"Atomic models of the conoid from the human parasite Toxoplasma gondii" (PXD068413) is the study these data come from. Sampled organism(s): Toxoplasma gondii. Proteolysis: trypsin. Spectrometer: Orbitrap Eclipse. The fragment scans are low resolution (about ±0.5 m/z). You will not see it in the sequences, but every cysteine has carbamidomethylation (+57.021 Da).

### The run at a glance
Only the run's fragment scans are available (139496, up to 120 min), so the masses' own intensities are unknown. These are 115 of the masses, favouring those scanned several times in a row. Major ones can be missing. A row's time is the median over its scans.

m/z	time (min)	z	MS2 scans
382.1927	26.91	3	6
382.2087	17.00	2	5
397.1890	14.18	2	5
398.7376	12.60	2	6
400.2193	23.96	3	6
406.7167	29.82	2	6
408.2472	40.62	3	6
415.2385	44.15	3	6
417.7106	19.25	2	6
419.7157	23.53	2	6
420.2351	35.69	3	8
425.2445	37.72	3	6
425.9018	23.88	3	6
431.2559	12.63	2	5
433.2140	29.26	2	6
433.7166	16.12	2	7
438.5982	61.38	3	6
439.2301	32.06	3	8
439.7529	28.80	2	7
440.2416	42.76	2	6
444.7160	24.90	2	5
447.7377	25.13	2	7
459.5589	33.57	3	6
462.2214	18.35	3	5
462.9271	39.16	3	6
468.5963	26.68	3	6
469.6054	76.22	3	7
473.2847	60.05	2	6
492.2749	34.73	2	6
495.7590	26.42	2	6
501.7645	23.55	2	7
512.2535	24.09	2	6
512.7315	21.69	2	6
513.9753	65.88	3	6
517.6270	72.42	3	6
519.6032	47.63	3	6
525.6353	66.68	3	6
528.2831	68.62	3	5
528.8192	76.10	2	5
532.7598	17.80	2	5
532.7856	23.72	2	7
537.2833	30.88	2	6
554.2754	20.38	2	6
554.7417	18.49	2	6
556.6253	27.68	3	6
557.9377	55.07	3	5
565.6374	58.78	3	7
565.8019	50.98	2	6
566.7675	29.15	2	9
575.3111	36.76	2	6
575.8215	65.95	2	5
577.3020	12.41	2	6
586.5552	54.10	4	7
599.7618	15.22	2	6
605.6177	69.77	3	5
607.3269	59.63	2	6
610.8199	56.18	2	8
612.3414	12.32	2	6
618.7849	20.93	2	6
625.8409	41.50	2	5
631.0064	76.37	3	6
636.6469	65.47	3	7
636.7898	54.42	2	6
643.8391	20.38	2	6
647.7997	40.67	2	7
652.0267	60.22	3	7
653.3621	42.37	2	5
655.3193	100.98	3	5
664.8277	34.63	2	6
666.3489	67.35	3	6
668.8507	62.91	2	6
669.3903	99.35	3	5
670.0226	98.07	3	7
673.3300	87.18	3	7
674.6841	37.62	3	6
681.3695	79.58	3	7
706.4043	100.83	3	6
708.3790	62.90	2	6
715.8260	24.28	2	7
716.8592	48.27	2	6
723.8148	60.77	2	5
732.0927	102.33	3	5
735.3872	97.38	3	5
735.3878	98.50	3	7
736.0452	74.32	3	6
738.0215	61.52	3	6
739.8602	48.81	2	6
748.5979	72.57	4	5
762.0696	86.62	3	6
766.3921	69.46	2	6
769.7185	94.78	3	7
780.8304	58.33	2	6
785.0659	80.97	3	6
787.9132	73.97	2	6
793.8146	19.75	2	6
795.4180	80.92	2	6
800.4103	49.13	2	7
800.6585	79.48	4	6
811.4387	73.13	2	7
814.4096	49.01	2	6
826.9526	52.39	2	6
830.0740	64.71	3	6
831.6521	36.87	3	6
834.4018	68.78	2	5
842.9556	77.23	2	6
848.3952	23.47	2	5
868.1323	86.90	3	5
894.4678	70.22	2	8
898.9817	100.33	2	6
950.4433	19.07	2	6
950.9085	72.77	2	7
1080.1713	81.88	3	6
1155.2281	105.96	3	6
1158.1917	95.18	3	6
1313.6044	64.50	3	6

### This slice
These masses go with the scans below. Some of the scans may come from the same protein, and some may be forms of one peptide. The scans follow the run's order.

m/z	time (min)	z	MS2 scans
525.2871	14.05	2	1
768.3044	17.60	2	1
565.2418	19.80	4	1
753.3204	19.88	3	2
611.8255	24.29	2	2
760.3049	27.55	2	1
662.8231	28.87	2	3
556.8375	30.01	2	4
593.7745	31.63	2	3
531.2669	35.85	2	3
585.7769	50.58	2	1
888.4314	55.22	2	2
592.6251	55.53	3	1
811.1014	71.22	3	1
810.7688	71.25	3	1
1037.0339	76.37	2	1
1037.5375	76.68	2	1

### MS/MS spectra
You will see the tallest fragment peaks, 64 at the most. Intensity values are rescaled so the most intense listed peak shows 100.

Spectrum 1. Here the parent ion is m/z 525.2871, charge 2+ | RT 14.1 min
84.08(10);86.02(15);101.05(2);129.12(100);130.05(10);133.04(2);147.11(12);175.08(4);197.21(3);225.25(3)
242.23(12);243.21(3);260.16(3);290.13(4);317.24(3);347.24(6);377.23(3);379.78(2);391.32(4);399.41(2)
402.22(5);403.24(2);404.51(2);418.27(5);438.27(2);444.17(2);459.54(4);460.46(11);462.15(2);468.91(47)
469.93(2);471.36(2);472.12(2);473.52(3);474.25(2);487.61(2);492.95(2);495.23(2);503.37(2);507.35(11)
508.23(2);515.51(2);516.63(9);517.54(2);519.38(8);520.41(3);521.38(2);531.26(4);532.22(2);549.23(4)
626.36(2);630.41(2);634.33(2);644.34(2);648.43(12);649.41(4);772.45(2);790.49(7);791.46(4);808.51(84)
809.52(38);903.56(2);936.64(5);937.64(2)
Assignments:
* 129.12 = y1-H2O
* 808.51 = y7
* 468.91 = y8^2+
* 809.52 = y7 M+1
* 242.23 = b2
* 147.11 = y1
* 648.43 = y6
* 516.63 = p-H2O^2+
* 519.38 = y5
* 347.24 = y3
* 418.27 = y4
* 402.22 = b3
* 936.64 = y8
* 531.26 = b4
* 649.41 = y6 M+1
* 225.25 = b2-NH3
* 520.41 = y5 M+1
* 772.45 = b7-H2O
* 937.64 = y8 M+1
Sequence: LKCETASLK
Conf.: secure, 99%

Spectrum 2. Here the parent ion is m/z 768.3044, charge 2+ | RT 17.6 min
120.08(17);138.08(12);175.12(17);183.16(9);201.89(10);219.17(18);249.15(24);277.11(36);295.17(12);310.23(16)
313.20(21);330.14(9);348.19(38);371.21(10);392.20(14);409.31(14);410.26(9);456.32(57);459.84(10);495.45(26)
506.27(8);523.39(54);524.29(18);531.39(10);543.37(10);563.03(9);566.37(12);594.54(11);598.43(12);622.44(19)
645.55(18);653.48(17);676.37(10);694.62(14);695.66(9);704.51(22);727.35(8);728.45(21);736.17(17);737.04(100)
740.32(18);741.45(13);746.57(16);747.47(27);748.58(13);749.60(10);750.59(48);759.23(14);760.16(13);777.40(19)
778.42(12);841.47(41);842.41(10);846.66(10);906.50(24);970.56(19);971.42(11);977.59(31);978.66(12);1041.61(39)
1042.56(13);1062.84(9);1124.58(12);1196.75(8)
Assignments:
* 841.47 = y7
* 1041.61 = y9
* 348.19 = b3
* 277.11 = b2
* 495.45 = b4
* 249.15 = a2
* 970.56 = y8
* 740.32 = y6
* 175.12 = y1
* 653.48 = y5
* 759.23 = p-H2O^2+
* 409.31 = y3
* 392.20 = y3-NH3
* 1042.56 = y9 M+1
* 566.37 = b5
* 971.42 = y8 M+1
* 842.41 = y7 M+1
* 330.14 = b3-H2O
* 506.27 = y4-H2O
Sequence: FEAM[+15.9949]AETSEDSM[+15.9949]R
Conf.: secure, 99%

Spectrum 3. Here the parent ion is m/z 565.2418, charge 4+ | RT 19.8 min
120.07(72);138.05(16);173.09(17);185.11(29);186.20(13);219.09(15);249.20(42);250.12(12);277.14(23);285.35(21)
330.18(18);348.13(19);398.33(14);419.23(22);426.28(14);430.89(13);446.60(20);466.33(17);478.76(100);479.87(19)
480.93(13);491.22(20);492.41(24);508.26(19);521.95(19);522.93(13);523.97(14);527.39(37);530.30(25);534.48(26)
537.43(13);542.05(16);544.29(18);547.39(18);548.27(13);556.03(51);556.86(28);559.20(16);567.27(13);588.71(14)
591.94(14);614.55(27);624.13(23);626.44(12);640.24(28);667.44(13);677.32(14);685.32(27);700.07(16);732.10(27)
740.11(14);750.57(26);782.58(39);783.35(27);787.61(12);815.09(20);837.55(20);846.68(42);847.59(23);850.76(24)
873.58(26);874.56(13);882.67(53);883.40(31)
Assignments:
* 120.07 = F immonium
* 882.67 = y16^2+
* 846.68 = y15^2+
* 249.20 = a2
* 782.58 = y14^2+
* 883.40 = b8
* 732.10 = y13^2+
* 624.13 = y11^2+
* 277.14 = b2
* 348.13 = b3
* 330.18 = b3-H2O
* 677.32 = b6-H2O
* 626.44 = y6
Sequence: FEAM[+15.9949]AETSEDSM[+15.9949]RDHLSGGR
Conf.: secure, 99%

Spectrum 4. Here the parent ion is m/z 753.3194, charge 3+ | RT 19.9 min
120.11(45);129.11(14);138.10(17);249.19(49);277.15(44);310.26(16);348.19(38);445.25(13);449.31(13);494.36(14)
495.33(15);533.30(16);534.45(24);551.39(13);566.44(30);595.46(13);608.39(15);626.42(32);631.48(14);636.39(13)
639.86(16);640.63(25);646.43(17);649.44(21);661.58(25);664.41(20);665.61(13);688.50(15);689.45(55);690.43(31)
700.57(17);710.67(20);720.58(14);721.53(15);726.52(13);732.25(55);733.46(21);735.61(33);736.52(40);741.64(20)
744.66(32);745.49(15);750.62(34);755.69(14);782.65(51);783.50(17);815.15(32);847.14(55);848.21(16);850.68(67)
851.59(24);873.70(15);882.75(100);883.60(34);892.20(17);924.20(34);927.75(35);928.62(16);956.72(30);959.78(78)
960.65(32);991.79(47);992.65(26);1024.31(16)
Same neutral mass as scan 3, at another charge and at about the same time. Shared peaks include scan 3's b2, b3, y6, y13^2+, y14^2+, y15^2+ and y16^2+.
Assignments:
* 882.75 = y16^2+
* 732.25 = y13^2+
* 847.14 = y15^2+
* 782.65 = y14^2+
* 249.19 = a2
* 991.79 = y18^2+
* 120.11 = F immonium
* 277.15 = b2
* 348.19 = b3
* 626.42 = y6
* 566.44 = y10^2+ or b5
* 661.58 = y18^3+
* 688.50 = y12^2+
* 495.33 = b4
* 449.31 = y8^2+
Sequence: FEAM[+15.9949]AETSEDSM[+15.9949]RDHLSGGR
Conf.: secure, 99%

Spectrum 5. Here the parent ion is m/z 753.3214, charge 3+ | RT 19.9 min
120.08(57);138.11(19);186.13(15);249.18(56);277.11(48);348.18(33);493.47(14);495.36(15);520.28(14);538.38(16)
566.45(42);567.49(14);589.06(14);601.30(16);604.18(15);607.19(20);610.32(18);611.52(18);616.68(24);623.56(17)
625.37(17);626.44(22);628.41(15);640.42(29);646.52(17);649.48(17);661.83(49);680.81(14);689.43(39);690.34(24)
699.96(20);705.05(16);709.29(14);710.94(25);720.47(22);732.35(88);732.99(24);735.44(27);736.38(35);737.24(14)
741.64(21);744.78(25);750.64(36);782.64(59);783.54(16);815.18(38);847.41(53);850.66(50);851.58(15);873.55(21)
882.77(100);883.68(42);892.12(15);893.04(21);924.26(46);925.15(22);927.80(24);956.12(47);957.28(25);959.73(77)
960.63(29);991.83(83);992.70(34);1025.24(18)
The same neutral mass as scan 3, in a different charge state and at about the same time. Recurring here: that scan's b2, b3, y6, y14^2+ and y16^2+.
Assignments:
* 882.77 = y16^2+
* 991.83 = y18^2+
* 782.64 = y14^2+
* 120.08 = F immonium
* 249.18 = a2
* 277.11 = b2
* 956.12 = y17^2+
* 566.45 = y10^2+ or b5
* 750.64 = b13-H2O^2+
* 348.18 = b3
* 626.44 = y6
* 741.64 = y7
* 538.38 = a5
* 495.36 = b4
Sequence: FEAM[+15.9949]AETSEDSM[+15.9949]RDHLSGGR
Conf.: probable, 90%

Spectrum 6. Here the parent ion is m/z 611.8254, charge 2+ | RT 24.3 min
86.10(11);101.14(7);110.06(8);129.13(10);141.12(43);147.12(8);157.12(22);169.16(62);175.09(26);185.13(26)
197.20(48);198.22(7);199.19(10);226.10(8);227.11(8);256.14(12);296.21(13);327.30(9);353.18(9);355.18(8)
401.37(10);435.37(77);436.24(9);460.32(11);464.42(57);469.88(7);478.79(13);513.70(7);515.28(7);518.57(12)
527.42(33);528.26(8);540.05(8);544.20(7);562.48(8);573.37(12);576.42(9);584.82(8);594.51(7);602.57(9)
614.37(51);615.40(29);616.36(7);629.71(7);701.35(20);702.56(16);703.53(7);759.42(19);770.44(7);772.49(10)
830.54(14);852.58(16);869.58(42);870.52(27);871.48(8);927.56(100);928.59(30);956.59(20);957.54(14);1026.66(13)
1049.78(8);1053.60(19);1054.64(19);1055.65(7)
Assignments:
* 927.56 = y9
* 169.16 = a2
* 464.42 = b5
* 197.20 = b2
* 928.59 = y9 M+1
* 175.09 = y1
* 157.12 = y1-H2O
* 759.42 = y7
* 830.54 = y8
* 1026.66 = y10
* 296.21 = b3
* 573.37 = y5
* 401.37 = y3
* 562.48 = y11^2+
Sequence: VPVPAGETAPER
Conf.: secure, 99%

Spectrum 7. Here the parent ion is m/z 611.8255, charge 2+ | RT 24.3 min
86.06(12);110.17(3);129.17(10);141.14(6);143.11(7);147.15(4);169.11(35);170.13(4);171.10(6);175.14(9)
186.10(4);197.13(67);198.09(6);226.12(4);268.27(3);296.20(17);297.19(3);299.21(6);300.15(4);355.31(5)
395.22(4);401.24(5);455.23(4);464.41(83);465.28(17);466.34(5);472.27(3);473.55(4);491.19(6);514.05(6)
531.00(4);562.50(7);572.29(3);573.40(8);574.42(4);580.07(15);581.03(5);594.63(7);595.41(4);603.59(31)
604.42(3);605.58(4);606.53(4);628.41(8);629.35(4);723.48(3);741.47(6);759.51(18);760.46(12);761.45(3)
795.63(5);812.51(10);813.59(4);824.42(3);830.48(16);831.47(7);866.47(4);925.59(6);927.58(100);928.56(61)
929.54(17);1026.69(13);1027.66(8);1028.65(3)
Same precursor as scan 6 and at about the same time. The peaks in common include that scan's y1, y3, y5, y7, y8, y9, y10 and y11^2+.
Assignments:
* 927.58 = y9
* 464.41 = b5
* 197.13 = b2
* 928.56 = y9 M+1
* 169.11 = a2
* 759.51 = y7
* 296.20 = b3
* 465.28 = b5 M+1
* 830.48 = y8
* 1026.69 = y10
* 812.51 = y8-H2O
* 175.14 = y1
* 573.40 = y5
* 1027.66 = y10 M+1
* 562.50 = y11^2+
* 831.47 = y8 M+1
* 514.05 = y10^2+
* 741.47 = y7-H2O
* 401.24 = y3
* 574.42 = y5 M+1
* 472.27 = y4
* 268.27 = a3
* 723.48 = a8
Sequence: VPVPAGETAPER
Conf.: secure, 99%

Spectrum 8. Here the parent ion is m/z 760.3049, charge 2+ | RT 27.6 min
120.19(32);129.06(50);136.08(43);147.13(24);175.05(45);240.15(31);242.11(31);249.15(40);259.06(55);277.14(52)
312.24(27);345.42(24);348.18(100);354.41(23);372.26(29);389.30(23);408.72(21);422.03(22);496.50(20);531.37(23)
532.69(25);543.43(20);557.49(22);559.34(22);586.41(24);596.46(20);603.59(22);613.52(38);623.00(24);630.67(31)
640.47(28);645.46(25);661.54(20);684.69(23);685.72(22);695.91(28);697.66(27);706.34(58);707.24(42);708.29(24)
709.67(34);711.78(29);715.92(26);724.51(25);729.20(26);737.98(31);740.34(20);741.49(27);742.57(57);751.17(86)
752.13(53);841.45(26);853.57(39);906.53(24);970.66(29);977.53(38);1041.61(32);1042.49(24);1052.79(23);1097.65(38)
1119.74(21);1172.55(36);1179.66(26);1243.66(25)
Relative to scan 2, the neutral mass is about 16.00 Da lighter. Shared peaks include that scan's b2, b3, y1, y6, y7, y8 and y9.
Assignments:
* 348.18 = b3
* 751.17 = p-H2O^2+
* 259.06 = b2-H2O
* 277.14 = b2
* 175.05 = y1
* 249.15 = a2
* 1172.55 = y10
* 1041.61 = y9
* 970.66 = y8
* 841.45 = y7
* 1243.66 = y11
* 1042.49 = y9 M+1
* 740.34 = y6
Sequence: FEAMAETSEDSM[+15.9949]R
Conf.: secure, 99%

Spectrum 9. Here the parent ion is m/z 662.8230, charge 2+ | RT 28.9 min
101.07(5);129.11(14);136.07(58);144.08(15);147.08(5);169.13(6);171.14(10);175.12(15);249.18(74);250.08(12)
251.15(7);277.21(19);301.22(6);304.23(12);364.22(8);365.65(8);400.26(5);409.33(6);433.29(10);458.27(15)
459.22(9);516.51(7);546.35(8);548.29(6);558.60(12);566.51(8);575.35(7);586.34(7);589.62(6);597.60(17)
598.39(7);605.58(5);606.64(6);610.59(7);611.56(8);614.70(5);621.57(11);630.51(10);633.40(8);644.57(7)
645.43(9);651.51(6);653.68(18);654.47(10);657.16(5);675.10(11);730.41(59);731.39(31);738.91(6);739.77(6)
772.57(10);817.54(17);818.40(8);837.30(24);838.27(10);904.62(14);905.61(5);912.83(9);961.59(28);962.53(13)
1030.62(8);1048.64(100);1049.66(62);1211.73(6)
Assignments:
* 1048.64 = y10
* 249.18 = a2
* 1049.66 = y10 M+1
* 730.41 = y6
* 136.07 = Y immonium
* 731.39 = y6 M+1
* 961.59 = y9
* 277.21 = b2
* 653.68 = p-H2O^2+
* 597.60 = y11-H2O^2+
* 817.54 = y7
* 175.12 = y1
* 904.62 = y8
* 962.53 = y9 M+1
* 304.23 = y2
* 433.29 = y3
* 818.40 = y7 M+1
* 1030.62 = y10-H2O
* 633.40 = y5
* 546.35 = y4
* 364.22 = b3
* 606.64 = y11^2+
* 1211.73 = y11
* 409.33 = y7^2+
* 905.61 = y8 M+1
Sequence: LYSGSSPSIEER
Conf.: secure, 99%

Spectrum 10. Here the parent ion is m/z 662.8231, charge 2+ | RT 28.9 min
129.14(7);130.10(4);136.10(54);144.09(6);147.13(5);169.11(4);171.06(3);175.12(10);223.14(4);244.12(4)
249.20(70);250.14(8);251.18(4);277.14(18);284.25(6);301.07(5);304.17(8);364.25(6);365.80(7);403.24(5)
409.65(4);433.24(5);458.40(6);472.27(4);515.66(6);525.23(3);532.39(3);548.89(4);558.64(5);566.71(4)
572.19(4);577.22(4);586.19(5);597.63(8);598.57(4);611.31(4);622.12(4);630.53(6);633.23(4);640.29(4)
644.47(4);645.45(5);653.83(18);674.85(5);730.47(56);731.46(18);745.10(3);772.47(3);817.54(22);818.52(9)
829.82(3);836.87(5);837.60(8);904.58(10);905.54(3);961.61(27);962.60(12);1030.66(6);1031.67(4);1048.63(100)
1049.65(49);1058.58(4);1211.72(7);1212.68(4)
Same precursor as scan 9 and at about the same time. Recurring here: scan 9's y2, y3, y6, y7, y8, y9, y10 and y11.
Assignments:
* 1048.63 = y10
* 249.20 = a2
* 730.47 = y6
* 136.10 = Y immonium
* 1049.65 = y10 M+1
* 961.61 = y9
* 817.54 = y7
* 731.46 = y6 M+1
* 277.14 = b2
* 653.83 = p-H2O^2+
* 962.60 = y9 M+1
* 175.12 = y1
* 904.58 = y8
* 818.52 = y7 M+1
* 597.63 = y11-H2O^2+
* 304.17 = y2
* 365.80 = y6^2+
* 1211.72 = y11
* 364.25 = b3
* 1030.66 = y10-H2O
* 403.24 = b4-H2O
* 433.24 = y3
* 1212.68 = y11 M+1
* 1031.67 = y10-H2O M+1
* 905.54 = y8 M+1
Sequence: LYSGSSPSIEER
Conf.: secure, 99%

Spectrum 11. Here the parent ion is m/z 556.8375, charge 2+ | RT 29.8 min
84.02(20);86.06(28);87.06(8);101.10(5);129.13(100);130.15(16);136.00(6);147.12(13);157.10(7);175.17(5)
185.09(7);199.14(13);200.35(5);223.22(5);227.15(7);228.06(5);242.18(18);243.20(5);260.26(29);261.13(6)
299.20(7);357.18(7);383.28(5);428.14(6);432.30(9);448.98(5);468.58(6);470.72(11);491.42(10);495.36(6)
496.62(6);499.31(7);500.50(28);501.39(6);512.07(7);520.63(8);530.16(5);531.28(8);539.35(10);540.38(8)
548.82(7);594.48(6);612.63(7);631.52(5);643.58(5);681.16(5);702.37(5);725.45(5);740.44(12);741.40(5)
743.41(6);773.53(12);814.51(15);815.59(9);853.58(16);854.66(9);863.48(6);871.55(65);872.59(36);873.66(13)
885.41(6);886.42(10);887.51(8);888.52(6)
Assignments:
* 129.13 = y1-H2O
* 871.55 = y9
* 872.59 = y9 M+1
* 260.26 = y2
* 500.50 = y10^2+
* 853.58 = b9
* 814.51 = y8
* 147.12 = y1
* 491.42 = y10-H2O^2+
* 815.59 = y8 M+1
* 854.66 = b9 M+1
* 432.30 = y4
* 531.28 = y5
* 357.18 = y3-H2O
* 299.20 = b3
Sequence: IKGPSVVGDLK
Conf.: secure, 99%

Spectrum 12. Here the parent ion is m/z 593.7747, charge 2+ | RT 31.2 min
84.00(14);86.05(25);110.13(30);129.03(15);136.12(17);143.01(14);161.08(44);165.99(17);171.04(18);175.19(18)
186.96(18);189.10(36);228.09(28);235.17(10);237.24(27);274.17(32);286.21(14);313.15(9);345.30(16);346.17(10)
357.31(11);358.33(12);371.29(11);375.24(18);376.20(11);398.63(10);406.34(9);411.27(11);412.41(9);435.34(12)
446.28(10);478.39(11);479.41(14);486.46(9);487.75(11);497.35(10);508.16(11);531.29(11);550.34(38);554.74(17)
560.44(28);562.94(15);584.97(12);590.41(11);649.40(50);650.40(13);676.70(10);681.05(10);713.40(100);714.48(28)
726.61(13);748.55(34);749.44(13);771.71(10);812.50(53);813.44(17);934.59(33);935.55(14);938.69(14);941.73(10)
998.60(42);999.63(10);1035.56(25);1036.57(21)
Assignments:
* 713.40 = y5
* 812.50 = y6
* 161.08 = a2
* 998.60 = y8
* 550.34 = y4
* 189.10 = b2
* 714.48 = y5 M+1
* 228.09 = b3-H2O
* 86.05 = L/I immonium
* 175.19 = y1
* 171.04 = b2-H2O
* 375.24 = b4
* 813.44 = y6 M+1
* 136.12 = Y immonium
* 584.97 = p-H2O^2+
* 435.34 = y3
* 357.31 = y5^2+ or b4-H2O
* 446.28 = a5
* 999.63 = y8 M+1
Sequence: TSGEVYDM[+15.9949]LR
Conf.: secure, 99%

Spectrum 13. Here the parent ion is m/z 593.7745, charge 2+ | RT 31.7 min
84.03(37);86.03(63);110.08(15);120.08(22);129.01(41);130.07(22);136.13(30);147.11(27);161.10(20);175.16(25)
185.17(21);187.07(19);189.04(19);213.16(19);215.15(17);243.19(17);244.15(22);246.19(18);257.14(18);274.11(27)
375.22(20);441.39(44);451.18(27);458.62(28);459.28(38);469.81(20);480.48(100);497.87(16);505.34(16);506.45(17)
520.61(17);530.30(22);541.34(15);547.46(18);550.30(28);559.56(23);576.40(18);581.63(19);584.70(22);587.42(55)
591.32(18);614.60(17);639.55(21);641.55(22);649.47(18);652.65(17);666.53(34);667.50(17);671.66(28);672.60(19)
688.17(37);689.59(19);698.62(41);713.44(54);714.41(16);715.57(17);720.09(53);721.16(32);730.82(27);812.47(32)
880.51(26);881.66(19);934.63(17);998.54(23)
The same precursor as scan 12. The peaks in common include scan 12's b2, b4, y1, y4, y5, y6 and y8.
Assignments:
* 86.03 = L/I immonium
* 713.44 = y5
* 812.47 = y6
* 136.13 = Y immonium
* 550.30 = y4
* 175.16 = y1
* 998.54 = y8
* 584.70 = p-H2O^2+
* 375.22 = b4
* 161.10 = a2
* 189.04 = b2
* 246.19 = b3
* 714.41 = y5 M+1
Sequence: TSGEVYDM[+15.9949]LR
Conf.: secure, 99%

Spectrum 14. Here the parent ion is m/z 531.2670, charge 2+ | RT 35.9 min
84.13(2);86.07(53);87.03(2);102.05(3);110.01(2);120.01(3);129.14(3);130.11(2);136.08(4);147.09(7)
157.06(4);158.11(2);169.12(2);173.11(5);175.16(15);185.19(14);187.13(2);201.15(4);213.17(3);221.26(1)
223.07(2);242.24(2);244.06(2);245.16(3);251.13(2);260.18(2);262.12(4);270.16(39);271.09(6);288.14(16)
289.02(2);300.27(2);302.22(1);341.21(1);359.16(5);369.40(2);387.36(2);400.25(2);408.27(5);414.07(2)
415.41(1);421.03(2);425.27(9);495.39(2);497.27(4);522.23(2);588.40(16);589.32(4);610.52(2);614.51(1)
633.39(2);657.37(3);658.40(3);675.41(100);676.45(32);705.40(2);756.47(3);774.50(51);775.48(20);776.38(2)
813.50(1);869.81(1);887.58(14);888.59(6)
Assignments:
* 675.41 = y5
* 86.07 = L/I immonium
* 774.50 = y6
* 270.16 = b3-H2O
* 676.45 = y5 M+1
* 775.48 = y6 M+1
* 588.40 = y4
* 288.14 = b3
* 175.16 = b2 or y1
* 887.58 = y7
* 425.27 = y3
* 147.09 = a2
* 888.59 = y7 M+1
* 408.27 = y3-NH3
* 136.08 = Y immonium
* 157.06 = b2-H2O
* 589.32 = y4 M+1
* 262.12 = y2
* 245.16 = y2-NH3
* 756.47 = y6-H2O
* 658.40 = y5-NH3
* 657.37 = y5-H2O
* 260.18 = a3
Sequence: SSLVSYYSR
Conf.: secure, 99%

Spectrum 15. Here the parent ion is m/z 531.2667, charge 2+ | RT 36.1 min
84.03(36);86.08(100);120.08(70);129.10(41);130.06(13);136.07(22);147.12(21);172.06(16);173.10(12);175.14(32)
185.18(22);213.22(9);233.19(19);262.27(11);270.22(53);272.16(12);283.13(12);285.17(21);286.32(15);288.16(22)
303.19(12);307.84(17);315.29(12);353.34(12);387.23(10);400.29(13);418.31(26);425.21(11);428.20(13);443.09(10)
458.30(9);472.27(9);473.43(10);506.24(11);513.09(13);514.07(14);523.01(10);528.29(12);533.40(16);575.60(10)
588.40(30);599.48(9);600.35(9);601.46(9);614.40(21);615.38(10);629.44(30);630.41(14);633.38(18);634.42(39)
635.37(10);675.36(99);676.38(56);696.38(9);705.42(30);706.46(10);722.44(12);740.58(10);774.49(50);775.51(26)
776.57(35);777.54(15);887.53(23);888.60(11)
The same precursor as scan 14 and at about the same time. The peaks in common include that scan's b3, y2, y3, y4, y5, y6 and y7.
Assignments:
* 86.08 = L/I immonium
* 675.36 = y5
* 676.38 = y5 M+1
* 270.22 = b3-H2O
* 774.49 = y6
* 175.14 = y1 or b2
* 588.40 = y4
* 775.51 = y6 M+1
* 887.53 = y7
* 288.16 = b3
* 136.07 = Y immonium
* 147.12 = a2
* 425.21 = y3
* 888.60 = y7 M+1
* 262.27 = y2
* 387.23 = b4
Sequence: SSLVSYYSR
Conf.: secure, 99%

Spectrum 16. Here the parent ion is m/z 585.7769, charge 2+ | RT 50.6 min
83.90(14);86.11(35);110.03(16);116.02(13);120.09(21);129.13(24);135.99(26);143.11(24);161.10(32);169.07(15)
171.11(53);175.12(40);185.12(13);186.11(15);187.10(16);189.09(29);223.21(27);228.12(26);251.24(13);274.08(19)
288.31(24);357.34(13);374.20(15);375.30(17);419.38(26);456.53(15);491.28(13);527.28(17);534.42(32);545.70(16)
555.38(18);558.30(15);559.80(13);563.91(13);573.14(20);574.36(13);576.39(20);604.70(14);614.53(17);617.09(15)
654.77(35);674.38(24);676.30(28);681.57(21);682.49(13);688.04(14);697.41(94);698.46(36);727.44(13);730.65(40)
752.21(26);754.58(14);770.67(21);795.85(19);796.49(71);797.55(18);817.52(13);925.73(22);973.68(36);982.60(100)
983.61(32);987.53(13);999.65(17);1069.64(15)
Compared with scan 13, the neutral mass is about 16.00 Da lighter. The peaks in common include scan 13's b2, b4 and y1. Moved by the same mass: scan 13's y4 to 534.42, y5 to 697.41, y6 to 796.49, y8 to 982.60.
Assignments:
* 982.60 = y8
* 697.41 = y5
* 796.49 = y6
* 171.11 = b2-H2O
* 175.12 = y1
* 698.46 = y5 M+1
* 86.11 = L/I immonium
* 983.61 = y8 M+1
* 161.10 = a2
* 534.42 = y4
* 189.09 = b2
* 228.12 = b3-H2O
* 419.38 = y3
* 135.99 = Y immonium
* 752.21 = b7
* 288.31 = y2
* 925.73 = y7
* 797.55 = y6 M+1
* 375.30 = b4
* 1069.64 = y9
* 357.34 = b4-H2O
Sequence: TSGEVYDMLR
Conf.: secure, 99%

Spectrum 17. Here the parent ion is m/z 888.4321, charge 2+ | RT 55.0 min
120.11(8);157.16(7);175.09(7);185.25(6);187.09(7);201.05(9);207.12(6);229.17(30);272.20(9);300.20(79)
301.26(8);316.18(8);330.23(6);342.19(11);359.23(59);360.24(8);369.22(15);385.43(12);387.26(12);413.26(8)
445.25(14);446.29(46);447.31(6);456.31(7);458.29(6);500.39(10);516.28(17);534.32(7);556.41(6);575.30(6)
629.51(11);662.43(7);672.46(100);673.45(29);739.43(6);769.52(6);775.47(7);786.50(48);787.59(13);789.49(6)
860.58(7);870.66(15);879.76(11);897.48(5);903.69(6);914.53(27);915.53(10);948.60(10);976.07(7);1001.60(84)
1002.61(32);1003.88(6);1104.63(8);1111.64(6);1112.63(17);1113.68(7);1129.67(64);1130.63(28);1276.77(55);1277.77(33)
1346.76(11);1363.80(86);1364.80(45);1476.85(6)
Assignments:
* 672.46 = y6
* 1363.80 = y12
* 1001.60 = y9
* 300.20 = b3
* 1129.67 = y10
* 359.23 = y3
* 1276.77 = y11
* 786.50 = y7
* 446.29 = y4
* 1364.80 = y12 M+1
* 1277.77 = y11 M+1
* 1002.61 = y9 M+1
* 229.17 = b2
* 673.45 = y6 M+1
* 1130.63 = y10 M+1
* 914.53 = y8
* 1112.63 = y10-NH3
* 787.59 = y7 M+1
* 385.43 = a4
* 1346.76 = y12-NH3
* 879.76 = p-H2O^2+
* 629.51 = b6-H2O
* 342.19 = y3-NH3
* 500.39 = b5
* 915.53 = y8 M+1
* 201.05 = a2
* 272.20 = a3
* 360.24 = y3 M+1
* 413.26 = b4
* 120.11 = F immonium
* 1104.63 = b10
* 775.47 = b7
* 157.16 = y1-H2O
* 175.09 = y1
* 1113.68 = y10-NH3 M+1
* 1111.64 = y10-H2O
* 447.31 = y4 M+1
* 769.52 = y7-NH3
* 575.30 = y5
* 1476.85 = y13
* 556.41 = y10-H2O^2+
* 897.48 = y8-NH3
Sequence: LDALSFQSQNPESPSR
Conf.: secure, 99%

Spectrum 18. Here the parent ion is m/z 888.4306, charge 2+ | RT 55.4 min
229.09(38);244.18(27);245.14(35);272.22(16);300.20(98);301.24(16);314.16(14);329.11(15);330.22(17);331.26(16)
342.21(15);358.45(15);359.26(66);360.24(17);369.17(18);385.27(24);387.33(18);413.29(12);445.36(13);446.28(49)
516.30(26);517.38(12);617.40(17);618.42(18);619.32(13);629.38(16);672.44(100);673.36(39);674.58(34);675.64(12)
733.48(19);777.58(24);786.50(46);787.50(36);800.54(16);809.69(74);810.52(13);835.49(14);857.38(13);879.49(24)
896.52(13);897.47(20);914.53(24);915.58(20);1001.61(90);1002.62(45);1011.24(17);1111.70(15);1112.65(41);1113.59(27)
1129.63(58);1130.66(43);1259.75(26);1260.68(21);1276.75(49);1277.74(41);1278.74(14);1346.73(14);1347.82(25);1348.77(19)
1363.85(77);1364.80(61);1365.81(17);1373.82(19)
The same precursor as scan 17 and at about the same time. Shared peaks include that scan's y4, y6, y7, y8, y9, y10, y11 and y12.
Assignments:
* 672.44 = y6
* 300.20 = b3
* 1001.61 = y9
* 1363.85 = y12
* 359.26 = y3
* 1364.80 = y12 M+1
* 1129.63 = y10
* 1276.75 = y11
* 446.28 = y4
* 786.50 = y7
* 1002.62 = y9 M+1
* 1130.66 = y10 M+1
* 1277.74 = y11 M+1
* 673.36 = y6 M+1
* 229.09 = b2
* 244.18 = y2-H2O
* 914.53 = y8
* 385.27 = a4
* 879.49 = p-H2O^2+
* 897.47 = y8-NH3
* 360.24 = y3 M+1
* 272.22 = a3
* 629.38 = b6-H2O
* 342.21 = y3-NH3
* 1346.73 = y12-NH3
* 896.52 = y8-H2O
* 413.29 = b4
Sequence: LDALSFQSQNPESPSR
Conf.: secure, 99%

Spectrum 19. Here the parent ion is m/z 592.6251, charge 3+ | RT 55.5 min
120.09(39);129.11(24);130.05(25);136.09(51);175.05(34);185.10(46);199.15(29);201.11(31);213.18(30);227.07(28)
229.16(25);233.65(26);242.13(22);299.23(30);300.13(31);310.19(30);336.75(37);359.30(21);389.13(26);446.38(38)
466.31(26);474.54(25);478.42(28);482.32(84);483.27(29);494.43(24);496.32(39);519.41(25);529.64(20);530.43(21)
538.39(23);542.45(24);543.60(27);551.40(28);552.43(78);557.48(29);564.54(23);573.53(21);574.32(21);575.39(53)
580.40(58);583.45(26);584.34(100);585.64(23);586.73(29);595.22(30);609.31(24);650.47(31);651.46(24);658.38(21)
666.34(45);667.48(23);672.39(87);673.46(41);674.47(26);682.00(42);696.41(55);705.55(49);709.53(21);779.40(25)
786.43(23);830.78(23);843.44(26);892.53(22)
The same neutral mass as scan 17, at another charge. Shared peaks include that scan's b2, b3, y1, y3, y4, y5, y6 and y7.
Assignments:
* 672.39 = y6
* 482.32 = b5-H2O
* 575.39 = y5
* 673.46 = y6 M+1
* 120.09 = F immonium
* 446.38 = y4
* 336.75 = y6^2+
* 175.05 = y1
* 201.11 = a2
* 300.13 = b3
* 586.73 = p-H2O^3+
* 483.27 = b5-H2O M+1
* 229.16 = b2
* 786.43 = y7
* 359.30 = y3
* 709.53 = b13^2+
Sequence: LDALSFQSQNPESPSR
Conf.: secure, 99%

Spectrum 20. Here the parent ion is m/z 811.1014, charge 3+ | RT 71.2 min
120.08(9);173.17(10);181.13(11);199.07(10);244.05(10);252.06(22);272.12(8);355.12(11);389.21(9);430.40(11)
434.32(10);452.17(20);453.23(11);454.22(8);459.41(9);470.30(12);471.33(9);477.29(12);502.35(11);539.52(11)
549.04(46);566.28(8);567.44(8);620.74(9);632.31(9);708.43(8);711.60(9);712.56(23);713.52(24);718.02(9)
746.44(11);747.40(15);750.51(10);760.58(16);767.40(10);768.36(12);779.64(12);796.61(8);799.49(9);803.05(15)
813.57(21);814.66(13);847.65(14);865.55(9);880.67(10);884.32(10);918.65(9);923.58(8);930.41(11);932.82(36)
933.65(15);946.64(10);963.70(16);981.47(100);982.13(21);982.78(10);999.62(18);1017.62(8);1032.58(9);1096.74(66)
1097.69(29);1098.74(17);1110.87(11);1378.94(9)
Assignments:
* 981.47 = y20^2+
* 1096.74 = y11
* 549.04 = y11^2+
* 932.82 = y19^2+
* 1097.69 = y11 M+1
* 712.56 = y7
* 813.57 = y8
* 999.62 = y10
* 814.66 = y8 M+1
* 470.30 = b5
* 502.35 = y5
* 946.64 = b10
* 884.32 = y18^2+
* 173.17 = a2
* 389.21 = y4
* 923.58 = y19-H2O^2+
Sequence: SLPTAPPPGQLSTSPGETPILGGQK with an M+1 precursor
Conf.: probable, 90%

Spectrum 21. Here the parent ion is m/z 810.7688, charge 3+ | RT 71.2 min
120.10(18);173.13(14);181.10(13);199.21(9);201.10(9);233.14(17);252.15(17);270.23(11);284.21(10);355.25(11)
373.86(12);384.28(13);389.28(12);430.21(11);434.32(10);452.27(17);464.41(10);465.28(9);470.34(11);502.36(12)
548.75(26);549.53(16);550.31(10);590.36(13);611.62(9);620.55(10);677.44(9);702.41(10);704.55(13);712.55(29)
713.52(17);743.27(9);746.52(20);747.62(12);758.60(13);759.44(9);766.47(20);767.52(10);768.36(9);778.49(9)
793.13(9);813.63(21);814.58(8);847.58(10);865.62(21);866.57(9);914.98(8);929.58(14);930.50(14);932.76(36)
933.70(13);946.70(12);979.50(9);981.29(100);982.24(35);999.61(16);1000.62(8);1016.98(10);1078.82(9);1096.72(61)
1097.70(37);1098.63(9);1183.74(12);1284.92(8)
Assignments:
* 981.29 = y20^2+
* 1096.72 = y11
* 1097.70 = y11 M+1
* 932.76 = y19^2+
* 712.55 = y7
* 813.63 = y8
* 452.27 = b5-H2O
* 713.52 = y7 M+1
* 999.61 = y10
* 173.13 = a2
* 929.58 = b10-NH3
* 1183.74 = y12
* 946.70 = b10
* 502.36 = y5
* 389.28 = y4
* 270.23 = a3
* 470.34 = b5
* 1016.98 = y21^2+
* 743.27 = y15^2+
* 201.10 = b2
* 1000.62 = y10 M+1
* 814.58 = y8 M+1
* 1284.92 = y13
Sequence: SLPTAPPPGQLSTSPGETPILGGQK
Conf.: secure, 99%

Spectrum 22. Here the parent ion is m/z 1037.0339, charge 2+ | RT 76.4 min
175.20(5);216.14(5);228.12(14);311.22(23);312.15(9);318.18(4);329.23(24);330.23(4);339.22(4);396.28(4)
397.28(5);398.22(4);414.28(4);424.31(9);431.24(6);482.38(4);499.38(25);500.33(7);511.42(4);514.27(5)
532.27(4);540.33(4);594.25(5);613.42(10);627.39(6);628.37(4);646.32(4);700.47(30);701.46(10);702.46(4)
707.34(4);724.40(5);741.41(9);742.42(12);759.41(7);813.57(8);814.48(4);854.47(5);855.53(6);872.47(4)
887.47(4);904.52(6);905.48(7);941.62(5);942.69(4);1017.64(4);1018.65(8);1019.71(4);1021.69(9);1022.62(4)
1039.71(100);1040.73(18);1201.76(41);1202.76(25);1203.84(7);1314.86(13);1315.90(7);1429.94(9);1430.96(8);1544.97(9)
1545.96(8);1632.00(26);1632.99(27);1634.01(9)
Assignments:
* 1201.76 = y10
* 700.47 = y6
* 1632.99 = y14 M+1
* 1632.00 = y14
* 1202.76 = y10 M+1
* 499.38 = y4
* 329.23 = b3
* 311.22 = b3-H2O
* 228.12 = b2
* 1314.86 = y11
* 742.42 = b7-NH3
* 701.46 = y6 M+1
* 613.42 = y5
* 1544.97 = y13
* 1429.94 = y12
* 1021.69 = y9-NH3
* 424.31 = b4-H2O
* 741.41 = b7-H2O
* 813.57 = y7
* 1545.96 = y13 M+1
* 1018.65 = b9-NH3
* 1430.96 = y12 M+1
* 1315.90 = y11 M+1
* 759.41 = b7
* 500.33 = y4 M+1
* 627.39 = b6-NH3
* 855.53 = b8-NH3
* 175.20 = y1
* 854.47 = b8-H2O
* 941.62 = y8
* 414.28 = a4
* 482.38 = y4-NH3
* 1019.71 = b9-NH3 M+1
* 1017.64 = b9-H2O
* 942.69 = y8 M+1
* 1022.62 = y9-NH3 M+1
* 872.47 = b8
* 511.42 = b5-H2O
* 814.48 = y7 M+1
Sequence: LNTISDDLYPQISNPNLR
Conf.: secure, 99%

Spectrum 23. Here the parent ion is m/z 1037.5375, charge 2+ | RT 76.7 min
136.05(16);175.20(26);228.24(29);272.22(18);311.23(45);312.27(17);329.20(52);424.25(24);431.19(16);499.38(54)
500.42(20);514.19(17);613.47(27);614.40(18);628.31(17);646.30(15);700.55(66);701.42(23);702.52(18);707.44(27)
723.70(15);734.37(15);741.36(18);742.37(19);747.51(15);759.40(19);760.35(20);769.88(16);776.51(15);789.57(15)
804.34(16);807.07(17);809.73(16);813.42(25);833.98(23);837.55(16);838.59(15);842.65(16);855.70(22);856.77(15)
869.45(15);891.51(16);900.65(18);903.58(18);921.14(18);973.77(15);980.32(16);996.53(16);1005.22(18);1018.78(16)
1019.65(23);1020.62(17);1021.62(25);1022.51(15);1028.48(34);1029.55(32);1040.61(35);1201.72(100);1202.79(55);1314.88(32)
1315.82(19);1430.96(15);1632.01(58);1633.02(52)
Assignments:
* 1201.72 = y10
* 700.55 = y6
* 1632.01 = y14
* 1202.79 = y10 M+1
* 499.38 = y4
* 329.20 = b3
* 1633.02 = y14 M+1
* 311.23 = b3-H2O
* 1028.48 = p-H2O^2+
* 1314.88 = y11
* 228.24 = b2
* 613.47 = y5
* 175.20 = y1
* 1021.62 = y9-NH3
* 813.42 = y7
* 424.25 = b4-H2O
* 701.42 = y6 M+1
* 500.42 = y4 M+1
* 742.37 = b7-NH3
* 1315.82 = y11 M+1
* 759.40 = b7
* 741.36 = b7-H2O
* 136.05 = Y immonium
* 1022.51 = y9-NH3 M+1
Sequence: LNTISDDLYPQISNPNLR with an M+1 precursor
Conf.: secure, 99%

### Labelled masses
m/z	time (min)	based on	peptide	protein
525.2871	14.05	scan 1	LKCETASLK	Uncharacterized protein (A0A125YMY2)
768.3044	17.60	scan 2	FEAM[+15.9949]AETSEDSM[+15.9949]R	Uncharacterized protein (A0A125YMY2)
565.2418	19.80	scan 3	FEAM[+15.9949]AETSEDSM[+15.9949]RDHLSGGR	Uncharacterized protein (A0A125YMY2)
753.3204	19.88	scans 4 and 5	FEAM[+15.9949]AETSEDSM[+15.9949]RDHLSGGR	Uncharacterized protein (A0A125YMY2)
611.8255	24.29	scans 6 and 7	VPVPAGETAPER	Uncharacterized protein (A0A125YMY2)
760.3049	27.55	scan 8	FEAMAETSEDSM[+15.9949]R	Uncharacterized protein (A0A125YMY2)
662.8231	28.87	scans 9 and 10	LYSGSSPSIEER	Uncharacterized protein (A0A125YMY2)
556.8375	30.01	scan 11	IKGPSVVGDLK	Uncharacterized protein (A0A125YMY2)
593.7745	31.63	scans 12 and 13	TSGEVYDM[+15.9949]LR	Uncharacterized protein (A0A125YMY2)
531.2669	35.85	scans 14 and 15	SSLVSYYSR	Uncharacterized protein (A0A125YMY2)
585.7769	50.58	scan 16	TSGEVYDMLR	Uncharacterized protein (A0A125YMY2)
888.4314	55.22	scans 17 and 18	LDALSFQSQNPESPSR	Uncharacterized protein (A0A125YMY2)
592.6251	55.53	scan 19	LDALSFQSQNPESPSR	Uncharacterized protein (A0A125YMY2)
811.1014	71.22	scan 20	SLPTAPPPGQLSTSPGETPILGGQK with an M+1 precursor	Uncharacterized protein (A0A125YMY2)
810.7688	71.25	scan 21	SLPTAPPPGQLSTSPGETPILGGQK	Uncharacterized protein (A0A125YMY2)
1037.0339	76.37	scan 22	LNTISDDLYPQISNPNLR	Uncharacterized protein (A0A125YMY2)
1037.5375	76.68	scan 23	LNTISDDLYPQISNPNLR with an M+1 precursor	Uncharacterized protein (A0A125YMY2)

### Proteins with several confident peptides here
- Scans 1, 2, 3, 4, 5, 6, 7, 8, 9, 10, 11, 12, 13, 14, 15, 16, 17, 18, 19, 20, 21, 22 and 23: 11 peptides of Uncharacterized protein (TGME49_307020, A0A125YMY2). These scans cover residues 9-33, 41-52, 55-65, 73-109, 120-139, 160-169 and 173-199 of its 272 residues.